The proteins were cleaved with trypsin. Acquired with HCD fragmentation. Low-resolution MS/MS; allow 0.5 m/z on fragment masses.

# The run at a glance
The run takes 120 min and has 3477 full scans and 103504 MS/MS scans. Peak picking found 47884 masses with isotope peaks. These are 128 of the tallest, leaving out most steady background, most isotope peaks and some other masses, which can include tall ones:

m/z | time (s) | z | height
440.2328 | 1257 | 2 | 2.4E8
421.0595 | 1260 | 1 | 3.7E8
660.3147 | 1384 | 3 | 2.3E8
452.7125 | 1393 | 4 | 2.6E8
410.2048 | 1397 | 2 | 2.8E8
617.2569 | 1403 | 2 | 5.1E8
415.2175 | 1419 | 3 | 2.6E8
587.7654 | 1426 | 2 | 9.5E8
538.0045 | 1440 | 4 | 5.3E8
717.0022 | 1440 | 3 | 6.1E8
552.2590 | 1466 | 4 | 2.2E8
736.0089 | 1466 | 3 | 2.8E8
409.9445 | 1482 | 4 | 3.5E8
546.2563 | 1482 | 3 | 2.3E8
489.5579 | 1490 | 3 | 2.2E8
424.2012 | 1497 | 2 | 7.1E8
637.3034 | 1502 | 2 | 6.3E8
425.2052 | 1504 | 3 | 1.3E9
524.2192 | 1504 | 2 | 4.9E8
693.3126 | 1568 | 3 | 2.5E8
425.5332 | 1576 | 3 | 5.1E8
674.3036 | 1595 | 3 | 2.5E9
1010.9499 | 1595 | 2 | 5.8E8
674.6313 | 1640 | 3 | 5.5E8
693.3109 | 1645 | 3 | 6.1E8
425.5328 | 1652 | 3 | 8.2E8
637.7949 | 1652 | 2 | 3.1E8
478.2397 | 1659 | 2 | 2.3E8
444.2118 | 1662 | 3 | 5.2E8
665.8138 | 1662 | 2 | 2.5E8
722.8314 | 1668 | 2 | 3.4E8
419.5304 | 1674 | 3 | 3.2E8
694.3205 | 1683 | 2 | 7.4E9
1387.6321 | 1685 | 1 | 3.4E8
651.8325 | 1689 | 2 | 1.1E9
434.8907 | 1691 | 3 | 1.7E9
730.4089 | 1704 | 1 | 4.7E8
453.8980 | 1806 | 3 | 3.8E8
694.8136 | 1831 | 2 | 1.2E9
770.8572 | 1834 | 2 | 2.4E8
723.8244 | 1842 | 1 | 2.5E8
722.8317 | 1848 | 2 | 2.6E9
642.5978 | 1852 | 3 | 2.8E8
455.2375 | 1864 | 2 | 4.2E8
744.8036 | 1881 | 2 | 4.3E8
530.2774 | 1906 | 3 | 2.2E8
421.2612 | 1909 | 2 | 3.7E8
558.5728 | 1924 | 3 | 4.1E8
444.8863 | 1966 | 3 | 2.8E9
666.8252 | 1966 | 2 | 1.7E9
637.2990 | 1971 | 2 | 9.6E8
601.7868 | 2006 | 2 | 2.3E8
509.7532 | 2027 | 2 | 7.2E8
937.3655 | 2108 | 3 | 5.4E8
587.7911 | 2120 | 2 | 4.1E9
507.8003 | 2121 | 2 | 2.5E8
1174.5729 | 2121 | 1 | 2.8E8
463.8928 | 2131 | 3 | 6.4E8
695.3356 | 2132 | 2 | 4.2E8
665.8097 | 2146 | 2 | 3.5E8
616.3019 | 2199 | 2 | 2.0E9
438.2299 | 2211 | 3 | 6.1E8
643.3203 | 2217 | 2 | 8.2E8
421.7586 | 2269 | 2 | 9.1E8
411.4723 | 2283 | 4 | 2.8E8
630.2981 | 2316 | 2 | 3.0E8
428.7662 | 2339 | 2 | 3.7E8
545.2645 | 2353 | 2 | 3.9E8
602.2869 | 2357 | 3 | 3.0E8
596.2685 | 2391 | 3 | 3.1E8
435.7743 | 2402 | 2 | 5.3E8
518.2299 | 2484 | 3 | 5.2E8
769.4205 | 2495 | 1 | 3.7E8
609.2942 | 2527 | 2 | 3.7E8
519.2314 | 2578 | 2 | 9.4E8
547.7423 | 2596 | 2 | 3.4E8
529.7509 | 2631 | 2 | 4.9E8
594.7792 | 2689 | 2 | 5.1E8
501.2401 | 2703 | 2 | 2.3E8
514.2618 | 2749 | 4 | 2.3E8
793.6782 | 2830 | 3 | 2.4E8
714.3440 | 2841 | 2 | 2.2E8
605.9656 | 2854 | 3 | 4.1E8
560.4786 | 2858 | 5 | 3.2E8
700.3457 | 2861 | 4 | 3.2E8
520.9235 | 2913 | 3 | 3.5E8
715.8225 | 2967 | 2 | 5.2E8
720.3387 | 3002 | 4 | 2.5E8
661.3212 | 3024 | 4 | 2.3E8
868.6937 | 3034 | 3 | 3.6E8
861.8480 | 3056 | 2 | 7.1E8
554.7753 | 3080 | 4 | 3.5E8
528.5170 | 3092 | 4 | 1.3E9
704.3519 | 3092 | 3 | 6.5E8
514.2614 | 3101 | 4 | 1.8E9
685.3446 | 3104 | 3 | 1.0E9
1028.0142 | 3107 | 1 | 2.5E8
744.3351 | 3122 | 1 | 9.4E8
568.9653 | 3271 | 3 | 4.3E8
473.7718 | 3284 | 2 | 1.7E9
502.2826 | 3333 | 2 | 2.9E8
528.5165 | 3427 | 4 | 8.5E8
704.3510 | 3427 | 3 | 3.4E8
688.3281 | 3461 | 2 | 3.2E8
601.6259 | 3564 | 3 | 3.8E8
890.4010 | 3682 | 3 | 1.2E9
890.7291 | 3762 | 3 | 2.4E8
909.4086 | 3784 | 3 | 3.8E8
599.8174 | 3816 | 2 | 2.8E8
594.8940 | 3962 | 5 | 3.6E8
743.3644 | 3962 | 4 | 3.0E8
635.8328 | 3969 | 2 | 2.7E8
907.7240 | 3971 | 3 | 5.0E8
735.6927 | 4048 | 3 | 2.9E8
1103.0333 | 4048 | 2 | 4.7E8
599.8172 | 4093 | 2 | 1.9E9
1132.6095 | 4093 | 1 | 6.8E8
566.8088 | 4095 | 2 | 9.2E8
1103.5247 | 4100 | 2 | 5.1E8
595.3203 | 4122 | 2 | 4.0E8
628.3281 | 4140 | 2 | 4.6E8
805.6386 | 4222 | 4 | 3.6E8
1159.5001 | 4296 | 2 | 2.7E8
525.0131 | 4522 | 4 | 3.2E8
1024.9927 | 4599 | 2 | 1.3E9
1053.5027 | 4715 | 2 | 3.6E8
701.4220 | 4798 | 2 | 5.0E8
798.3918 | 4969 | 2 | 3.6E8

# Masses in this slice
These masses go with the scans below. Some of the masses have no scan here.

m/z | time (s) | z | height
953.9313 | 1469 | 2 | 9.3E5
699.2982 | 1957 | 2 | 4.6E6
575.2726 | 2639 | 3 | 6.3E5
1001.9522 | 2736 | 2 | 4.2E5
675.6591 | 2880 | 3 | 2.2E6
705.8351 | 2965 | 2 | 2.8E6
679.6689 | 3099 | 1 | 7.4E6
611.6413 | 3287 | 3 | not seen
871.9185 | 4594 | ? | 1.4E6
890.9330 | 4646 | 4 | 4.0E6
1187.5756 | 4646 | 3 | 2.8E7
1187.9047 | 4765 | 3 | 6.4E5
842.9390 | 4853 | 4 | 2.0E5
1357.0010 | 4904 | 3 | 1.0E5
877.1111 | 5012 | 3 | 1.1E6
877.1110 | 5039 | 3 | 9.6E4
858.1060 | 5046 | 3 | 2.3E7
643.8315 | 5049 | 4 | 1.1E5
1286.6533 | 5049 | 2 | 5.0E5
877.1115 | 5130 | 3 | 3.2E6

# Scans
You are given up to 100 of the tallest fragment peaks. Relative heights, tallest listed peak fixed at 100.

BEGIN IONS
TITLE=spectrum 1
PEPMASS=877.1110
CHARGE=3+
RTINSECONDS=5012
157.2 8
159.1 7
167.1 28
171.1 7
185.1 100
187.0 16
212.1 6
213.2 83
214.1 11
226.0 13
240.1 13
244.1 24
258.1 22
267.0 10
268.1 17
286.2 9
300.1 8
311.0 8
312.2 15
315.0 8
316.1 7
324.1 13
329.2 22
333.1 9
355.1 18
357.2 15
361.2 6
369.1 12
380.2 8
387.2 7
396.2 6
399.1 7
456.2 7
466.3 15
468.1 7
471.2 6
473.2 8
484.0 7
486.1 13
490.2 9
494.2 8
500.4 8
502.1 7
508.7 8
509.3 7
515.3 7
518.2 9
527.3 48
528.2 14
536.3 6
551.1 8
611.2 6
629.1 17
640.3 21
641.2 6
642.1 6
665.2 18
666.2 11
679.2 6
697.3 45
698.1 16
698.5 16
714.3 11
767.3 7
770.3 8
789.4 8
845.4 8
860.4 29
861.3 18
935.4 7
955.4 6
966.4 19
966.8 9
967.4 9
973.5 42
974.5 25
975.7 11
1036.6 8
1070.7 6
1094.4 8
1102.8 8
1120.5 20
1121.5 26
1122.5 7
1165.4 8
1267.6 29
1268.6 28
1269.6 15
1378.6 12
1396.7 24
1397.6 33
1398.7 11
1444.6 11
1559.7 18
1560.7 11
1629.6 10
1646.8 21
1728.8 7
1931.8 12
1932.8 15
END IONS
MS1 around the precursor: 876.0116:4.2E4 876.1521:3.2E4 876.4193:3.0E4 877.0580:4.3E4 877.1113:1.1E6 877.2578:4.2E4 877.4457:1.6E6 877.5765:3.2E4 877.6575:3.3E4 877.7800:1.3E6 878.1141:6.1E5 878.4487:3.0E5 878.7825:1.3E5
Candidates:
#1 VLVSGLEPSTSYEFFLYGLH(cam)EGK	90%
Assignments: 167.1 is y3^2, 185.1 is a2, 187.0 is y2-NH3, 213.2 is b2, 312.2 is b3, 333.1 is y3, 456.2 is b5, 466.3 is y11^3, 509.3 is y4-H2O, 527.3 is y4, 528.2 is y4+i, 536.3 is b11^2, 640.3 is y5, 641.2 is y5+i, 697.3 is y6, 860.4 is y7, 861.3 is y7+i, 966.4 is y16^2, 973.5 is y8, 974.5 is y8+i, 1070.7 is b11, 1120.5 is y9, 1267.6 is y10, 1268.6 is y10+i, 1396.7 is y11, 1559.7 is y12, 1560.7 is y12+i, 1646.8 is y13, 1931.8 is y16, 1932.8 is y16+i

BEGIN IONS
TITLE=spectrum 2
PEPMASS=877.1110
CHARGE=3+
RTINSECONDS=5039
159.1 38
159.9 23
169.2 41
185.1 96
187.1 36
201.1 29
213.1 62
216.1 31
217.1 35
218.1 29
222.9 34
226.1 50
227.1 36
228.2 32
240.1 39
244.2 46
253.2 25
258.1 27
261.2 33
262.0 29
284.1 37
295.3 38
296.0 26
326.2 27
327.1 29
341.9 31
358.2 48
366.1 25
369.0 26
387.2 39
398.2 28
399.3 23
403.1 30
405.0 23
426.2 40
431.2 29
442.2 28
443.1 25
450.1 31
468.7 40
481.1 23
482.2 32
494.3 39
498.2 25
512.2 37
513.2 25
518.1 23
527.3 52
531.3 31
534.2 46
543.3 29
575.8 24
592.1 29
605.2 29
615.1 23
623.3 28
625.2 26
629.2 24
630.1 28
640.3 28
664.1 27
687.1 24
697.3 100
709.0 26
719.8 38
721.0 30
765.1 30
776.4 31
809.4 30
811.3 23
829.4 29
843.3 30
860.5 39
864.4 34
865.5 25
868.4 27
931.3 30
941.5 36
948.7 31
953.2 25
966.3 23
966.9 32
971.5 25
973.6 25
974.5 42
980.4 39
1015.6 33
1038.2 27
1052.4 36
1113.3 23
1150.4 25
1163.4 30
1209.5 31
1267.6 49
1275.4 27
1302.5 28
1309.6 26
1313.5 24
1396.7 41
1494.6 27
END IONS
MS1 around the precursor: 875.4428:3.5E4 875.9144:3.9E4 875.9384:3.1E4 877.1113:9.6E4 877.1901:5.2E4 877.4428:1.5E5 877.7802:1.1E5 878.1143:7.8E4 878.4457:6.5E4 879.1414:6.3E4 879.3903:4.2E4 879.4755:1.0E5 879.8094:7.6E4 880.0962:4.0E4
Candidates:
#1 VLVSGLEPSTSYEFFLYGLH(cam)EGK	20%
#2 VLVSGLEPSTSYEFFLYGLHEGK(cam)	10%
#3 VLVSGLEPSTSYEFFLYGLHE(cam)GK	5%
The site of the modification is ambiguous.
Assignments, taking the likeliest candidate: 185.1 is a2, 213.1 is b2, 284.1 is a3, 527.3 is y4, 623.3 is y5-NH3, 640.3 is y5, 697.3 is y6, 860.5 is y7, 966.9 is b17^2 or y16^2, 973.6 is y8, 1052.4 is b19^2, 1209.5 is y21^2, 1267.6 is y10, 1396.7 is y11

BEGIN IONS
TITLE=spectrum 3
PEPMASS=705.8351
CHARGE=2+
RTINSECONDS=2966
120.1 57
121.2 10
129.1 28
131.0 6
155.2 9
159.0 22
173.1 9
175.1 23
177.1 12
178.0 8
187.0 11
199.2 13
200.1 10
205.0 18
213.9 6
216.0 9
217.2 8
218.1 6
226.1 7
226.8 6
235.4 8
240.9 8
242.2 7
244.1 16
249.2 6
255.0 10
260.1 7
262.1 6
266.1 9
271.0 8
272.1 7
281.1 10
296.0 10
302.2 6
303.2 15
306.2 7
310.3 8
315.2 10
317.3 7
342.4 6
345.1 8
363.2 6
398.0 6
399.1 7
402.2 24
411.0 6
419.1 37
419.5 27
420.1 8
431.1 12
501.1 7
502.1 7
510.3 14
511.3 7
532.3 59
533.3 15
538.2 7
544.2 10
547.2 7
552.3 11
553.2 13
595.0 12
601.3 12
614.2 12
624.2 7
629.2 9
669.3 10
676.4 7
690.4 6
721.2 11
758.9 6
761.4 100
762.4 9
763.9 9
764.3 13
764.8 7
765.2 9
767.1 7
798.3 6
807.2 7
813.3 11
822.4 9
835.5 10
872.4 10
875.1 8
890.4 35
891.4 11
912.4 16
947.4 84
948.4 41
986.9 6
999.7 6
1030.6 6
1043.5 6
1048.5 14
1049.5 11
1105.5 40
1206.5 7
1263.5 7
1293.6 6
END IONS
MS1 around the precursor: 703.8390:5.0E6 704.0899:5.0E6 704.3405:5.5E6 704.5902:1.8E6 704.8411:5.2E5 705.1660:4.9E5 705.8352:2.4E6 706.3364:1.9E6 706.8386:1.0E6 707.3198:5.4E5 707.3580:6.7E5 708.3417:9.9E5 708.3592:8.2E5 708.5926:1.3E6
Candidates:
#1 FGTGTGEGGDIPFR	99%
Assignments: 175.1 is y1, 177.1 is a2, 187.0 is b2-H2O, 205.0 is b2, 306.2 is b3, 345.1 is b4-H2O, 363.2 is b4, 402.2 is y3-NH3, 419.1 is y3, 532.3 is y4, 533.3 is y4+i, 553.2 is y11^2, 761.4 is y7, 762.4 is y7+i, 764.3 is b9, 872.4 is y8-H2O, 890.4 is y8, 891.4 is y8+i, 947.4 is y9, 948.4 is y9+i, 1030.6 is y10-H2O, 1048.5 is y10, 1049.5 is y10+i, 1105.5 is y11, 1206.5 is y12

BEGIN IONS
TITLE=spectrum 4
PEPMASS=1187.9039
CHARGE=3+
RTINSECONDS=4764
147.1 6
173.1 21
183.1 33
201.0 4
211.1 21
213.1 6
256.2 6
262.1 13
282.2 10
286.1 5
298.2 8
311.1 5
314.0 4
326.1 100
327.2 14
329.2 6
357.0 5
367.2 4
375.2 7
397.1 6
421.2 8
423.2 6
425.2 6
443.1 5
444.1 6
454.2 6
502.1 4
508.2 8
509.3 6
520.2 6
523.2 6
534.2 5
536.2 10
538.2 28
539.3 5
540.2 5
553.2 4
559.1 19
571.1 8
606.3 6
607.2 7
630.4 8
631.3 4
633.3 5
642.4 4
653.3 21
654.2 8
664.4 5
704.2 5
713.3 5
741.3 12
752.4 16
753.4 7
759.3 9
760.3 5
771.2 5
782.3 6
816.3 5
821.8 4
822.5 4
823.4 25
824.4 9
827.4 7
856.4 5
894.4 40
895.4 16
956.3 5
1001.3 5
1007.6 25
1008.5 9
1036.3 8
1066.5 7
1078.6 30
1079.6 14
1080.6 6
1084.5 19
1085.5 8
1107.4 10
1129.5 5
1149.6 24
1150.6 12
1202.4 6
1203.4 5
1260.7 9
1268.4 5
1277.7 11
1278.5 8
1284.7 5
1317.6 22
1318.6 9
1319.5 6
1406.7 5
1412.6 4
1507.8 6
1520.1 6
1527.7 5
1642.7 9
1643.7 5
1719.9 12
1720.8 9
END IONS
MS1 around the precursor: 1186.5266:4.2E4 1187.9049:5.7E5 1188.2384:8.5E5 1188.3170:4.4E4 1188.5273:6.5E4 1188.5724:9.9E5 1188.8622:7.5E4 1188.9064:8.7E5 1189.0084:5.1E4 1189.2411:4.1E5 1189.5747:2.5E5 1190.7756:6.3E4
Candidates:
#1 SIPLDPIAGYKEPAC(cam)DDPDTEQAALAAVDYIN(deam)K	99%
Assignments: 147.1 is y1, 173.1 is a2, 183.1 is b2-H2O, 262.1 is y2, 298.2 is b3, 375.2 is y3, 508.2 is b5-H2O, 538.2 is y4, 539.3 is y4+i, 653.3 is y5, 654.2 is y5+i, 752.4 is y6, 753.4 is y6+i, 823.4 is y7, 824.4 is y7+i, 894.4 is y8, 895.4 is y8+i, 1007.6 is y9, 1008.5 is y9+i, 1078.6 is y10, 1079.6 is y10+i, 1149.6 is y11, 1150.6 is y11+i, 1260.7 is y12-NH3, 1277.7 is y12, 1278.5 is y12+i, 1284.7 is b12, 1406.7 is y13, 1507.8 is y14, 1719.9 is y16, 1720.8 is y16+i

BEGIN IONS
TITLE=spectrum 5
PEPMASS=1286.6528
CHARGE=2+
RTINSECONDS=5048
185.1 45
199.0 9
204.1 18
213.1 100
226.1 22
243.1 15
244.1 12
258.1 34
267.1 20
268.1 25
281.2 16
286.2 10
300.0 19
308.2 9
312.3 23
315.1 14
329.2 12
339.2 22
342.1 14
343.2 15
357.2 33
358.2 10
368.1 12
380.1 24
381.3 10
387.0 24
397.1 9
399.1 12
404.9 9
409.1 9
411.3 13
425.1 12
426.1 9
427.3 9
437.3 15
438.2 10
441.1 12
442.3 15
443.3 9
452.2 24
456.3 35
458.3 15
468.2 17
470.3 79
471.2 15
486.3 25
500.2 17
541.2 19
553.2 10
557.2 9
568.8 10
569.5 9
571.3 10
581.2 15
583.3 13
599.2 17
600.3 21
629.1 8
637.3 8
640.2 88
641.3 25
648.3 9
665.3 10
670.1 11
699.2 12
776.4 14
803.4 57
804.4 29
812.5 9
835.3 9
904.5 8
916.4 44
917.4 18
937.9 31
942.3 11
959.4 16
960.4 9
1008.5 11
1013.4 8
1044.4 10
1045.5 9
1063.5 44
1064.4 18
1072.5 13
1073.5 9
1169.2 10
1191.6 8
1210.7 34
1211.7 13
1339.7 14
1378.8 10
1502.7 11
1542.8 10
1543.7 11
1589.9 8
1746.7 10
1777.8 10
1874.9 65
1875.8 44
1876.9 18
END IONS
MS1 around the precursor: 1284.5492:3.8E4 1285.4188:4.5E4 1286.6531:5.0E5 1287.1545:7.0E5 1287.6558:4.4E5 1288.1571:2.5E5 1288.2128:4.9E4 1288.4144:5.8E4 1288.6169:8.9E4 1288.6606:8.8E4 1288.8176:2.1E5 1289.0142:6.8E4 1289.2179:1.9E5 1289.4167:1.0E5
Against scan 1, the neutral mass is about 57.02 Da lighter. The peaks in common include scan 1's b2, b3 and b5. Moved by the same mass: that scan's y4 to 470.3, y5 to 583.3, y6 to 640.2, y7 to 803.4, y8 to 916.4.
Candidates:
#1 VLVSGLEPSTSYEFFLYGLHEGK	99%
Assignments: 185.1 is a2, 204.1 is y2, 213.1 is b2, 312.3 is b3, 452.2 is y4-H2O, 456.3 is b5, 470.3 is y4, 471.2 is y4+i, 583.3 is y5, 640.2 is y6, 641.3 is y6+i, 803.4 is y7, 804.4 is y7+i, 916.4 is y8, 917.4 is y8+i, 937.9 is y16^2, 1063.5 is y9, 1064.4 is y9+i, 1210.7 is y10, 1211.7 is y10+i, 1339.7 is y11, 1502.7 is y12, 1589.9 is y13, 1777.8 is y15, 1874.9 is y16, 1875.8 is y16+i

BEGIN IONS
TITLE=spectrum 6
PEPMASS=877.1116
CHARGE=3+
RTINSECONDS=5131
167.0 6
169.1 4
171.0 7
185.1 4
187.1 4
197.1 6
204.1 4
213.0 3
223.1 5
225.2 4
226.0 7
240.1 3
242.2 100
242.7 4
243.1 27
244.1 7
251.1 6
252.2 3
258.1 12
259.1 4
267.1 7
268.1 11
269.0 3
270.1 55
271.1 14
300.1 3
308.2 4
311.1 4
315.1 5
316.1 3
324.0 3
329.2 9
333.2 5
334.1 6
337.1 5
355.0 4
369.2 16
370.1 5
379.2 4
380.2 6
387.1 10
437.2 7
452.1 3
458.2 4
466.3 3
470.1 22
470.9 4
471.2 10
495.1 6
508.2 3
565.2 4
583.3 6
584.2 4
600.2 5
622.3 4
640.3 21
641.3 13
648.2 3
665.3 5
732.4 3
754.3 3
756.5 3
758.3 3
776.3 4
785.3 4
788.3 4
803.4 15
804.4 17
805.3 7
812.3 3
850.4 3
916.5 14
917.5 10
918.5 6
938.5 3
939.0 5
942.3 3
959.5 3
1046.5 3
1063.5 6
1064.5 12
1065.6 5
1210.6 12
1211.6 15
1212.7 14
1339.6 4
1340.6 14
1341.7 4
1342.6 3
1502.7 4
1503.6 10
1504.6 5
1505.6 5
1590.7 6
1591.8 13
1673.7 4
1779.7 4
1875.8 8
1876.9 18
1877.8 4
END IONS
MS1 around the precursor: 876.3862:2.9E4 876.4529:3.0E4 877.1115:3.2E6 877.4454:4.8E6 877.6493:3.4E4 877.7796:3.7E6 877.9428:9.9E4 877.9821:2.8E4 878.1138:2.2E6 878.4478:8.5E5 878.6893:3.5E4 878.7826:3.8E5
Against scan 5, the neutral mass is about 57.02 Da heavier. Recurring here: scan 5's y5, y6, y7, y8, y9, y10, y11 and y12. Shifted by that mass: scan 5's b2 to 270.1, b3 to 369.2.
Candidates:
#1 (cam)-VLVSGLEPSTSYEFFLYGLHEGK	75%
Assignments: 187.1 is y2-NH3, 204.1 is y2, 242.2 is a2, 270.1 is b2, 315.1 is y3-H2O, 333.2 is y3, 369.2 is b3, 370.1 is b3+i, 470.1 is y4, 565.2 is y5-H2O, 583.3 is y5, 622.3 is y6-H2O, 640.3 is y6, 785.3 is y7-H2O, 803.4 is y7, 916.5 is y8, 917.5 is y8+i, 1046.5 is y9-NH3, 1063.5 is y9, 1210.6 is y10, 1339.6 is y11, 1502.7 is y12

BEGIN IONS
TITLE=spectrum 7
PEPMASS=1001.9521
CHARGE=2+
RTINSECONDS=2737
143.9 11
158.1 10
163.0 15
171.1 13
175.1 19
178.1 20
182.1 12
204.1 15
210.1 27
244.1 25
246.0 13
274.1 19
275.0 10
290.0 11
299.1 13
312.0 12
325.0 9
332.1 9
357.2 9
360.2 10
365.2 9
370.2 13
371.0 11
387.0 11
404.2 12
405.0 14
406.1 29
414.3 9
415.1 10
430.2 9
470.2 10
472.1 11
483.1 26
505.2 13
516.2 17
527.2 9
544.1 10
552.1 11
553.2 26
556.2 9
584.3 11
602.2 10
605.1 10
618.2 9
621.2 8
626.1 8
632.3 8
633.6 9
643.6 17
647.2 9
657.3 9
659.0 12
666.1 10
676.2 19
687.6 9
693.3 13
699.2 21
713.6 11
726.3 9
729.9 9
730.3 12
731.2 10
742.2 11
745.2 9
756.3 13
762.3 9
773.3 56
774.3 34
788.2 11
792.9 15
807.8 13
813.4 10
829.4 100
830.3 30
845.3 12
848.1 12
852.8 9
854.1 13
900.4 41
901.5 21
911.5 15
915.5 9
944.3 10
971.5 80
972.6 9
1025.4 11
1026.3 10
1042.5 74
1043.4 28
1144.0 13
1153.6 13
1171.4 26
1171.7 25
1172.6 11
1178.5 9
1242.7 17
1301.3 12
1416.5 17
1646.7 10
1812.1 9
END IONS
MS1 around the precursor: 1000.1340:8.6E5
Candidates:
#1 INEC(cam)DEAEAAAPLC(cam)VNAR	99%
Assignments: 158.1 is y1-NH3, 175.1 is y1, 210.1 is b2-H2O, 246.0 is y2, 357.2 is b3, 360.2 is y3, 632.3 is b5, 829.4 is y7, 830.3 is y7+i, 900.4 is y8, 901.5 is y8+i, 944.3 is b8-NH3, 971.5 is y9, 972.6 is y9+i, 1042.5 is y10, 1043.4 is y10+i, 1171.7 is y11, 1172.6 is y11+i, 1242.7 is y12, 1646.7 is y15

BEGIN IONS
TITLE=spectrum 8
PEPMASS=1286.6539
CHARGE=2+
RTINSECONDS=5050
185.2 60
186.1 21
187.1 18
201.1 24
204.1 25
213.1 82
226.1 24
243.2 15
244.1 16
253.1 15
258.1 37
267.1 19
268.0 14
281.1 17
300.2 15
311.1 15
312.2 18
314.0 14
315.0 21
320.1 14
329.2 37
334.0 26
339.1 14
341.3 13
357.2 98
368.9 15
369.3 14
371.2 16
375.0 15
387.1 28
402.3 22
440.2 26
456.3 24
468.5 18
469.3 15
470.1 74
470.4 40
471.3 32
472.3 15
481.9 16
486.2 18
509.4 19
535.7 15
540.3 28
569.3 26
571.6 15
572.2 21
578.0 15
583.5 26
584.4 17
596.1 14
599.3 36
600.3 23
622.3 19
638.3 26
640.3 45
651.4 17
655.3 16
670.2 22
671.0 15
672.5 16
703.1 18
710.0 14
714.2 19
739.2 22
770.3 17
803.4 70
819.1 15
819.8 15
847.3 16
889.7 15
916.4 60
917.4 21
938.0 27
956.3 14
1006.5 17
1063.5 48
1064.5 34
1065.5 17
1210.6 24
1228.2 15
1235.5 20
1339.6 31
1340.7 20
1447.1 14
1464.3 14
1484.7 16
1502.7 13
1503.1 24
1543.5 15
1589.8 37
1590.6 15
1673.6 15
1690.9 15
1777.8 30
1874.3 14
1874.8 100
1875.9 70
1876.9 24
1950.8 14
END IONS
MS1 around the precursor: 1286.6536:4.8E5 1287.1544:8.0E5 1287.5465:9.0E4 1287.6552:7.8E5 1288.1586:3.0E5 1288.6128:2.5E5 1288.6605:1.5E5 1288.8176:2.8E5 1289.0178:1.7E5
Same precursor as scan 5 and at about the same time. Shared peaks include that scan's y9, y10, y11, y12, y13, y15, y16 and y16^2.
Candidates:
#1 VLVSGLEPSTSYEFFLYGLHEGK	99%
Assignments: 185.2 is a2, 204.1 is y2, 213.1 is b2, 312.2 is b3, 371.2 is a4, 456.3 is b5, 470.1 is y4, 569.3 is b6, 622.3 is y6-H2O, 640.3 is y6, 803.4 is y7, 889.7 is y15^2, 916.4 is y8, 917.4 is y8+i, 938.0 is y16^2, 1063.5 is y9, 1064.5 is y9+i, 1210.6 is y10, 1339.6 is y11, 1340.7 is y11+i, 1484.7 is y12-H2O, 1502.7 is y12, 1589.8 is y13, 1690.9 is y14, 1777.8 is y15, 1874.8 is y16, 1875.9 is y16+i

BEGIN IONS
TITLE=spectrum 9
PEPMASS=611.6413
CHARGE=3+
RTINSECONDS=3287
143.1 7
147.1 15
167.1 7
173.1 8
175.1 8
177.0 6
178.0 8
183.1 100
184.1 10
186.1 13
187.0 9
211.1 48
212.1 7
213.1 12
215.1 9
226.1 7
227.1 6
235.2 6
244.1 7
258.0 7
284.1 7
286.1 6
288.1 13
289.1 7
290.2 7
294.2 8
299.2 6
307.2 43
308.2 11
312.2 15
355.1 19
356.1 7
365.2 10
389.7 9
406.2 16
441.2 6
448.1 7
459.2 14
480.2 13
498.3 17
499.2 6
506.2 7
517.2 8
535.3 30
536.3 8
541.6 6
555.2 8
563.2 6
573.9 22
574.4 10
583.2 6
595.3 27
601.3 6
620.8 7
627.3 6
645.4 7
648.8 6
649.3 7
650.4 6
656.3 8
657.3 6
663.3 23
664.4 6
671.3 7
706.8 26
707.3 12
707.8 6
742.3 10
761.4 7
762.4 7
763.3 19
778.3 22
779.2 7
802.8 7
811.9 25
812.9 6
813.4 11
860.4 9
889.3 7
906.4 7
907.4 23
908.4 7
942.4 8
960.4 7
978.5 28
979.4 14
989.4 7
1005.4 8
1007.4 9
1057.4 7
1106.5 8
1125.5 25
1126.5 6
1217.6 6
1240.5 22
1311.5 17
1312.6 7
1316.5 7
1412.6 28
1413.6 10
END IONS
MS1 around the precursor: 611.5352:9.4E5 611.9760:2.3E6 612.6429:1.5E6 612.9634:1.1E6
Candidates:
#1 LPPLTADFAEDKEVC(cam)K	99%
Assignments: 147.1 is y1, 183.1 is a2, 211.1 is b2, 307.2 is y2, 389.7 is y6^2, 406.2 is y3, 517.2 is y4-H2O, 535.3 is y4, 536.3 is y4+i, 563.2 is y9^2, 573.9 is y15^3, 620.8 is y10^2, 645.4 is y5-H2O, 656.3 is y11^2, 663.3 is y5, 664.4 is y5+i, 706.8 is y12^2, 761.4 is y6-NH3, 763.3 is y13^2, 778.3 is y6, 779.2 is y6+i, 811.9 is y14^2, 860.4 is y15^2, 889.3 is y7-H2O, 907.4 is y7, 908.4 is y7+i, 978.5 is y8, 979.4 is y8+i, 1125.5 is y9, 1126.5 is y9+i, 1240.5 is y10, 1311.5 is y11, 1312.6 is y11+i, 1412.6 is y12, 1413.6 is y12+i

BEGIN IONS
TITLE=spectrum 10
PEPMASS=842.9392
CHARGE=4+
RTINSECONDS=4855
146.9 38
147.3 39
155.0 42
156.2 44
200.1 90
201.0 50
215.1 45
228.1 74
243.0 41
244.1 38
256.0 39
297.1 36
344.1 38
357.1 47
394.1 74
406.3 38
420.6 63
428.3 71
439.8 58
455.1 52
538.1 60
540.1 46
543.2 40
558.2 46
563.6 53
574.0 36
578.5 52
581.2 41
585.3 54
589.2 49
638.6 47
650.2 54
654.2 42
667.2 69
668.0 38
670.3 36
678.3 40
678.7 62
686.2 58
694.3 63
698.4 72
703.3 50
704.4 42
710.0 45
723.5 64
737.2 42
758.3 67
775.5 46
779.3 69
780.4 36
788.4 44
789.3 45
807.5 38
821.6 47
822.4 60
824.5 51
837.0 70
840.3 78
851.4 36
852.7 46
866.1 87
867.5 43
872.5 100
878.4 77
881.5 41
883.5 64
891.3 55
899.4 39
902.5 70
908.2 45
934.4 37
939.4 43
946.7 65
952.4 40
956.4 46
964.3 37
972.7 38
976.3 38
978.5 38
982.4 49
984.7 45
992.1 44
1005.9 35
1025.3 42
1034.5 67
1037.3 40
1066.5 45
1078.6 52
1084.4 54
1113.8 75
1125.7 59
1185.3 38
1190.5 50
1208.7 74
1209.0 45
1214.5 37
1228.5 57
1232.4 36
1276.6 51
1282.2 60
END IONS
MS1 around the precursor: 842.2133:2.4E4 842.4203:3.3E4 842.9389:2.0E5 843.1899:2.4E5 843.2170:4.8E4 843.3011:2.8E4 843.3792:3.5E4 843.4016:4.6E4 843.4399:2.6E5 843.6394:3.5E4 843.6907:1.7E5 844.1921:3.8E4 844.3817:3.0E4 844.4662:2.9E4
Candidates:
#1 NLEALHQVEIELSEHALTTDTAIHTDNLLK	99%
Assignments: 200.1 is a2, 228.1 is b2, 428.3 is b4, 678.3 is b6, 703.3 is y6, 840.3 is y7, 1034.5 is b9, 1125.7 is y10, 1208.7 is b22^2, 1276.6 is b11, 1282.2 is y23^2

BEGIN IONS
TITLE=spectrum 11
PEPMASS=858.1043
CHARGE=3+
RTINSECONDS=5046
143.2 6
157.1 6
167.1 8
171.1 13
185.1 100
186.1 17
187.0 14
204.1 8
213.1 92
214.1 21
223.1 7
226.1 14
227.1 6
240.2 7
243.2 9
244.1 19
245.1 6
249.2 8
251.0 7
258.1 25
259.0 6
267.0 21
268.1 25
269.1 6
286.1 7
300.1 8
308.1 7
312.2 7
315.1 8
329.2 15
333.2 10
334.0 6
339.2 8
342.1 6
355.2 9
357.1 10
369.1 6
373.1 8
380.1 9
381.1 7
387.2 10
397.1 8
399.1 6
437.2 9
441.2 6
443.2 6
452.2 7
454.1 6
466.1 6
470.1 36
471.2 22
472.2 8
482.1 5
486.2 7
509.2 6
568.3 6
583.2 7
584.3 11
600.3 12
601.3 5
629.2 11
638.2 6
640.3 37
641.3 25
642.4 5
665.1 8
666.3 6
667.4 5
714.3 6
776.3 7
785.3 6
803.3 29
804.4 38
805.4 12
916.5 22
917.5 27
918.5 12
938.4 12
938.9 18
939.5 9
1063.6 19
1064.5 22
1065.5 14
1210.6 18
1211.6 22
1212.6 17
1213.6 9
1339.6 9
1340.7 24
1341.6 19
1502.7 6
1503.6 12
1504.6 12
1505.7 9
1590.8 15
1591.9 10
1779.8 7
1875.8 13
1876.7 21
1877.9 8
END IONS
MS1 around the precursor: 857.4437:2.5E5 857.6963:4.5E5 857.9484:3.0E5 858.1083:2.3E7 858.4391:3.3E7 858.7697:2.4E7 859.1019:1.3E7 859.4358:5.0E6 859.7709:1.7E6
Same neutral mass as scan 5, in a different charge state and at about the same time. Recurring here: scan 5's y5, y6, y7, y8, y9, y10, y11 and y12.
Candidates:
#1 VLVSGLEPSTSYEFFLYGLHEGK	99%
Assignments: 167.1 is y3^2, 185.1 is a2, 204.1 is y2, 213.1 is b2, 312.2 is b3, 315.1 is y3-H2O, 333.2 is y3, 399.1 is b4, 452.2 is y4-H2O, 470.1 is y4, 583.2 is y5, 640.3 is y6, 785.3 is y7-H2O, 803.3 is y7, 916.5 is y8, 938.4 is y16^2, 1063.6 is y9, 1210.6 is y10, 1339.6 is y11, 1502.7 is y12

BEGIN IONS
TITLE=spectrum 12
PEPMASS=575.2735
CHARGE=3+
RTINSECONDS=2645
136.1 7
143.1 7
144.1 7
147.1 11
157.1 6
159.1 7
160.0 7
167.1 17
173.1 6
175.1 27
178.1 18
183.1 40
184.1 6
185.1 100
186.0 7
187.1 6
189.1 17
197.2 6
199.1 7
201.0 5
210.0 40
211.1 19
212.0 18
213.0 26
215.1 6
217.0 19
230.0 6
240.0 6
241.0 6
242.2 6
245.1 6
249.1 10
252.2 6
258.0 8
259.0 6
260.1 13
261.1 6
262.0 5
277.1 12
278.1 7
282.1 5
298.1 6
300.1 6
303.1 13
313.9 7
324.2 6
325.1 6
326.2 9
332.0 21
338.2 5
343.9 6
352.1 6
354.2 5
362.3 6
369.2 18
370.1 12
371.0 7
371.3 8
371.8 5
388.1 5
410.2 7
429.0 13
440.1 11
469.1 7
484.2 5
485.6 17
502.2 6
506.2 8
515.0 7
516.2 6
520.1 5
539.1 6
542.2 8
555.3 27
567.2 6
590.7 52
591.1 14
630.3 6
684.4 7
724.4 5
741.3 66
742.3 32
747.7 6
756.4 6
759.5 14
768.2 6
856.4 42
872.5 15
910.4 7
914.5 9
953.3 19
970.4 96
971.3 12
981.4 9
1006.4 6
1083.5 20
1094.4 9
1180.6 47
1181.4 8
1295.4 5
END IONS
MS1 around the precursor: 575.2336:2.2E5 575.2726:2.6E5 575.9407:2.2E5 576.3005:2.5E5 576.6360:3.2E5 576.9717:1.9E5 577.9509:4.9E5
Candidates:
#1 LVSEDPINDGEWH(cam)R	75%
Assignments: 159.1 is immonium W, 175.1 is y1, 185.1 is a2, 213.0 is b2, 282.1 is b3-H2O, 300.1 is b3, 352.1 is y2-NH3, 369.2 is y2, 485.6 is y7^2, 516.2 is a5, 542.2 is y8^2, 555.3 is y3, 590.7 is y9^2, 684.4 is y4, 724.4 is y5-NH3, 741.3 is y5, 742.3 is y5+i, 756.4 is y12^2, 856.4 is y6, 970.4 is y7, 971.3 is y7+i, 1083.5 is y8, 1180.6 is y9, 1181.4 is y9+i

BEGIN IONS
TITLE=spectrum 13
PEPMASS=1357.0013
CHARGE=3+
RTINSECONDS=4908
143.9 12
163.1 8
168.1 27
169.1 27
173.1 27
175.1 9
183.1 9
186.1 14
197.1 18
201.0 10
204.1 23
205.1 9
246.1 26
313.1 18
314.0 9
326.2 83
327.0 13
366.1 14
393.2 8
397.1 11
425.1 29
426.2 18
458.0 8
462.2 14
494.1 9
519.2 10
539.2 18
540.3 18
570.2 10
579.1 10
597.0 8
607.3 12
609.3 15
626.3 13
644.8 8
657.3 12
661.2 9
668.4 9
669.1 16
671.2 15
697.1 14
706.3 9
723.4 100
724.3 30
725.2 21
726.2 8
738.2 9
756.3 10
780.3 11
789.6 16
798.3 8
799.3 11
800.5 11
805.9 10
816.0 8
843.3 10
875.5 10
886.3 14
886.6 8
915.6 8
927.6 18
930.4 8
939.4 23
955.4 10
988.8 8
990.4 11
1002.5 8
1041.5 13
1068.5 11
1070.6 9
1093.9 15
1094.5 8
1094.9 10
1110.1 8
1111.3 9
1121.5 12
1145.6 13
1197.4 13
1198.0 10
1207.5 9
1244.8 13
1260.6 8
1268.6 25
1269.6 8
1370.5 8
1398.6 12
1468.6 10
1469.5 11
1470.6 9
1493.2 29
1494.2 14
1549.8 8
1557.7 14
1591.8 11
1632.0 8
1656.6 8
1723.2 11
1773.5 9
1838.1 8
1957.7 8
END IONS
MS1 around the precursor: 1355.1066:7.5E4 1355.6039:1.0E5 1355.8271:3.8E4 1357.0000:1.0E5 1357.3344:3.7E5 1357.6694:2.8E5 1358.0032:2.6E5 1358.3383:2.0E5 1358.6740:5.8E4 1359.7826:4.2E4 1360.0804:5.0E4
Candidates:
#1 SIPVEVDESEPYPSQLLKPLSEYSLAEESEPPAPDAR	99%
Assignments: 173.1 is a2, 175.1 is y1, 183.1 is b2-H2O, 201.0 is b2, 246.1 is y2, 397.1 is b4, 458.0 is y4, 607.3 is b6-H2O, 609.3 is y6-NH3, 626.3 is y6, 706.3 is y7-NH3, 723.4 is y7, 724.3 is y7+i, 939.4 is y9, 1068.5 is y10, 1093.9 is y20^2, 1197.4 is y11, 1268.6 is y12, 1269.6 is y12+i, 1468.6 is y14, 1656.6 is y30-H2O^2, 1723.2 is y31^2

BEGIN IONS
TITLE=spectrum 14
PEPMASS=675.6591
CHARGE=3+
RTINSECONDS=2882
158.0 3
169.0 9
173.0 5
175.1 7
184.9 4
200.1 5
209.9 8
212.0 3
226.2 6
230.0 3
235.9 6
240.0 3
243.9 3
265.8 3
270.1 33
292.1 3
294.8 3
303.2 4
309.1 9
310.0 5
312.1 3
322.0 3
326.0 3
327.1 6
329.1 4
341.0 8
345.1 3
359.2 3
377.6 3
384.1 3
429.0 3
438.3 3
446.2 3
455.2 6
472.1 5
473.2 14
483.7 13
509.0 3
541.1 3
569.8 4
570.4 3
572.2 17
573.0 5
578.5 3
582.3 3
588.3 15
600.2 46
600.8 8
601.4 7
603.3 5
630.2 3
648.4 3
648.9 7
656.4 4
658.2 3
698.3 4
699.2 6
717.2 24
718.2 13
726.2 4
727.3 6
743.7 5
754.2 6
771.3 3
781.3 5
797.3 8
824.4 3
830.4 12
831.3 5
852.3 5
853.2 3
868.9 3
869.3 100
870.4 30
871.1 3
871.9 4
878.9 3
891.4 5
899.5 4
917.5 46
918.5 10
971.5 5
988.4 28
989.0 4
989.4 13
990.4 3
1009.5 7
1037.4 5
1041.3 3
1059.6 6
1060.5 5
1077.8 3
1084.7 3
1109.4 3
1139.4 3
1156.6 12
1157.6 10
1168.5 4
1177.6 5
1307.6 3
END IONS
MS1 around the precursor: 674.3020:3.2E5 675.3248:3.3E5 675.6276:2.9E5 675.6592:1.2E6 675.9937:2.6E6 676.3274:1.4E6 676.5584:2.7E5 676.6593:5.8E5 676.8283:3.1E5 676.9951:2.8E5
Candidates:
#1 RGEEGAPGDPAASLEDNLAR	99%
Assignments: 158.0 is y1-NH3, 175.1 is y1, 472.1 is b4, 473.2 is y4, 483.7 is b10^2, 572.2 is a6, 588.3 is y5, 600.2 is b6, 717.2 is y6, 718.2 is y6+i, 830.4 is y7, 831.3 is y7+i, 852.3 is b9-NH3, 869.3 is b9, 870.4 is b9+i, 917.5 is y8, 918.5 is y8+i, 988.4 is y9, 1037.4 is b11, 1059.6 is y10, 1060.5 is y10+i, 1156.6 is y11, 1157.6 is y11+i

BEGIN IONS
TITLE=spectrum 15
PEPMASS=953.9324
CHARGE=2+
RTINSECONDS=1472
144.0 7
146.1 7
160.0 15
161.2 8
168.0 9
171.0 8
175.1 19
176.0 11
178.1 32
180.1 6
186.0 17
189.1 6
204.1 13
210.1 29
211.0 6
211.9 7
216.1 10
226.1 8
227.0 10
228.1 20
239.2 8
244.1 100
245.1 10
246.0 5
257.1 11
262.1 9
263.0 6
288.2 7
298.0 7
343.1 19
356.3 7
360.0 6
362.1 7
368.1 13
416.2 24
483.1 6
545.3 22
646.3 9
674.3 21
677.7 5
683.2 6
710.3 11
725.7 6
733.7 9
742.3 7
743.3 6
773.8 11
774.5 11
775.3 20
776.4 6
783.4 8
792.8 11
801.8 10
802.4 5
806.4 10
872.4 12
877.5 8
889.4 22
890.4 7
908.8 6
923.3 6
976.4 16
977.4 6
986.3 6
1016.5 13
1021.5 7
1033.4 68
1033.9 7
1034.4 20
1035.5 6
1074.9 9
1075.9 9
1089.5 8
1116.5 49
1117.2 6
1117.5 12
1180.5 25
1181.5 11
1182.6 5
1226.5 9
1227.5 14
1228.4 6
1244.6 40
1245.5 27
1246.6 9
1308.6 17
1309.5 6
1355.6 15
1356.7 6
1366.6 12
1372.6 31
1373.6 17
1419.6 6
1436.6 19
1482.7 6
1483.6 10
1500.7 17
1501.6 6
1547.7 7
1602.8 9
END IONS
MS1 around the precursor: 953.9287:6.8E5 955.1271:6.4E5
Candidates:
#1 DQVQQQM(ox)GSNTEEQIR	99%
Assignments: 175.1 is y1, 216.1 is a2, 226.1 is b2-H2O, 227.0 is b2-NH3, 244.1 is b2, 288.2 is y2, 343.1 is b3, 416.2 is y3, 545.3 is y4, 674.3 is y5, 710.3 is b6-NH3, 775.3 is y6, 776.4 is y6+i, 872.4 is y7-NH3, 889.4 is y7, 890.4 is y7+i, 976.4 is y8, 977.4 is y8+i, 1016.5 is y9-NH3, 1033.4 is y9, 1180.5 is y10, 1181.5 is y10+i, 1308.6 is y11, 1309.5 is y11+i, 1419.6 is y12-NH3, 1436.6 is y12, 1547.7 is y13-NH3

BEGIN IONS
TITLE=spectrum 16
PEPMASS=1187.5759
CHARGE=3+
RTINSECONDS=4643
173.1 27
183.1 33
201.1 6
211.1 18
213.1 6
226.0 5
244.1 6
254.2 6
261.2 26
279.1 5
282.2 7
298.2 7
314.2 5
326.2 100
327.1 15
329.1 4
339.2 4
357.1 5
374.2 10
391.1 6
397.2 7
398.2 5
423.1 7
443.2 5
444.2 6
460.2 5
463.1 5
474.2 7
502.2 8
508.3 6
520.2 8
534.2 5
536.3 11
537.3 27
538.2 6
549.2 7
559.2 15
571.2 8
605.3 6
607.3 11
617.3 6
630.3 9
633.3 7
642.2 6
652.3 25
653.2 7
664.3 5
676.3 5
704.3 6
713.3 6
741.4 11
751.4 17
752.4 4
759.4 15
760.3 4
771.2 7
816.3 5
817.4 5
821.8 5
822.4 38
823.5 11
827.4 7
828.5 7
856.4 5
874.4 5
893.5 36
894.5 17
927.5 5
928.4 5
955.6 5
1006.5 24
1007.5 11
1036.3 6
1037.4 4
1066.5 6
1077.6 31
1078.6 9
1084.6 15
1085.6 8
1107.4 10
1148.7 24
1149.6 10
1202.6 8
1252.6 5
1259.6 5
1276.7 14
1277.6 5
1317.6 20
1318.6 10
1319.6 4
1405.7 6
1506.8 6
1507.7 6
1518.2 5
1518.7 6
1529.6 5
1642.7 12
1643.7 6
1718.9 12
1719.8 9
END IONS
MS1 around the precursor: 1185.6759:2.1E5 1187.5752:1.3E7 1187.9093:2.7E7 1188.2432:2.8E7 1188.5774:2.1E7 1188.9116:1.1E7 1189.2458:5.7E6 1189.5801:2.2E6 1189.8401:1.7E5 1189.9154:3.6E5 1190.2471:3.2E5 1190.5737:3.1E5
Candidates:
#1 SIPLDPIAGYKEPAC(cam)DDPDTEQAALAAVDYINK	99%
Assignments: 173.1 is a2, 183.1 is b2-H2O, 201.1 is b2, 244.1 is y2-NH3, 261.2 is y2, 298.2 is b3, 374.2 is y3, 508.3 is b5-H2O, 520.2 is y4-NH3, 537.3 is y4, 538.2 is y4+i, 605.3 is b6-H2O, 652.3 is y5, 653.2 is y5+i, 751.4 is y6, 752.4 is y6+i, 822.4 is y7, 823.5 is y7+i, 893.5 is y8, 894.5 is y8+i, 1006.5 is y9, 1007.5 is y9+i, 1077.6 is y10, 1148.7 is y11, 1149.6 is y11+i, 1276.7 is y12, 1277.6 is y12+i, 1506.8 is y14, 1507.7 is y14+i, 1518.2 is y28^2, 1718.9 is y16, 1719.8 is y16+i

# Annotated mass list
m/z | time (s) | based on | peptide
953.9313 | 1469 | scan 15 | DQVQQQM(ox)GSNTEEQIR
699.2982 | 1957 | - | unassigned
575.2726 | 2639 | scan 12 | LVSEDPINDGEWH(cam)R (uncertain)
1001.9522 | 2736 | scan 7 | INEC(cam)DEAEAAAPLC(cam)VNAR
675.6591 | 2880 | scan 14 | RGEEGAPGDPAASLEDNLAR
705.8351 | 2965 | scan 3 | FGTGTGEGGDIPFR
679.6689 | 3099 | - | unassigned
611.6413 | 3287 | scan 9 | LPPLTADFAEDKEVC(cam)K
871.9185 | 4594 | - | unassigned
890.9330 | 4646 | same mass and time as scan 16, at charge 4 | SIPLDPIAGYKEPAC(cam)DDPDTEQAALAAVDYINK
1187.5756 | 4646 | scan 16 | SIPLDPIAGYKEPAC(cam)DDPDTEQAALAAVDYINK
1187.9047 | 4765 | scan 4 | SIPLDPIAGYKEPAC(cam)DDPDTEQAALAAVDYIN(deam)K
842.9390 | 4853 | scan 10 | NLEALHQVEIELSEHALTTDTAIHTDNLLK
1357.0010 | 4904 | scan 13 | SIPVEVDESEPYPSQLLKPLSEYSLAEESEPPAPDAR
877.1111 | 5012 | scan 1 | VLVSGLEPSTSYEFFLYGLH(cam)EGK
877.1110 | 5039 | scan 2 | VLVSGLEPSTSYEFFLYGLH(cam)EGK (only a guess)
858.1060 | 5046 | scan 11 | VLVSGLEPSTSYEFFLYGLHEGK
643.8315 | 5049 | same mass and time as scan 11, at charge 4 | VLVSGLEPSTSYEFFLYGLHEGK
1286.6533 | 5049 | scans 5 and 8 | VLVSGLEPSTSYEFFLYGLHEGK
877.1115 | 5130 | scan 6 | (cam)-VLVSGLEPSTSYEFFLYGLHEGK (uncertain)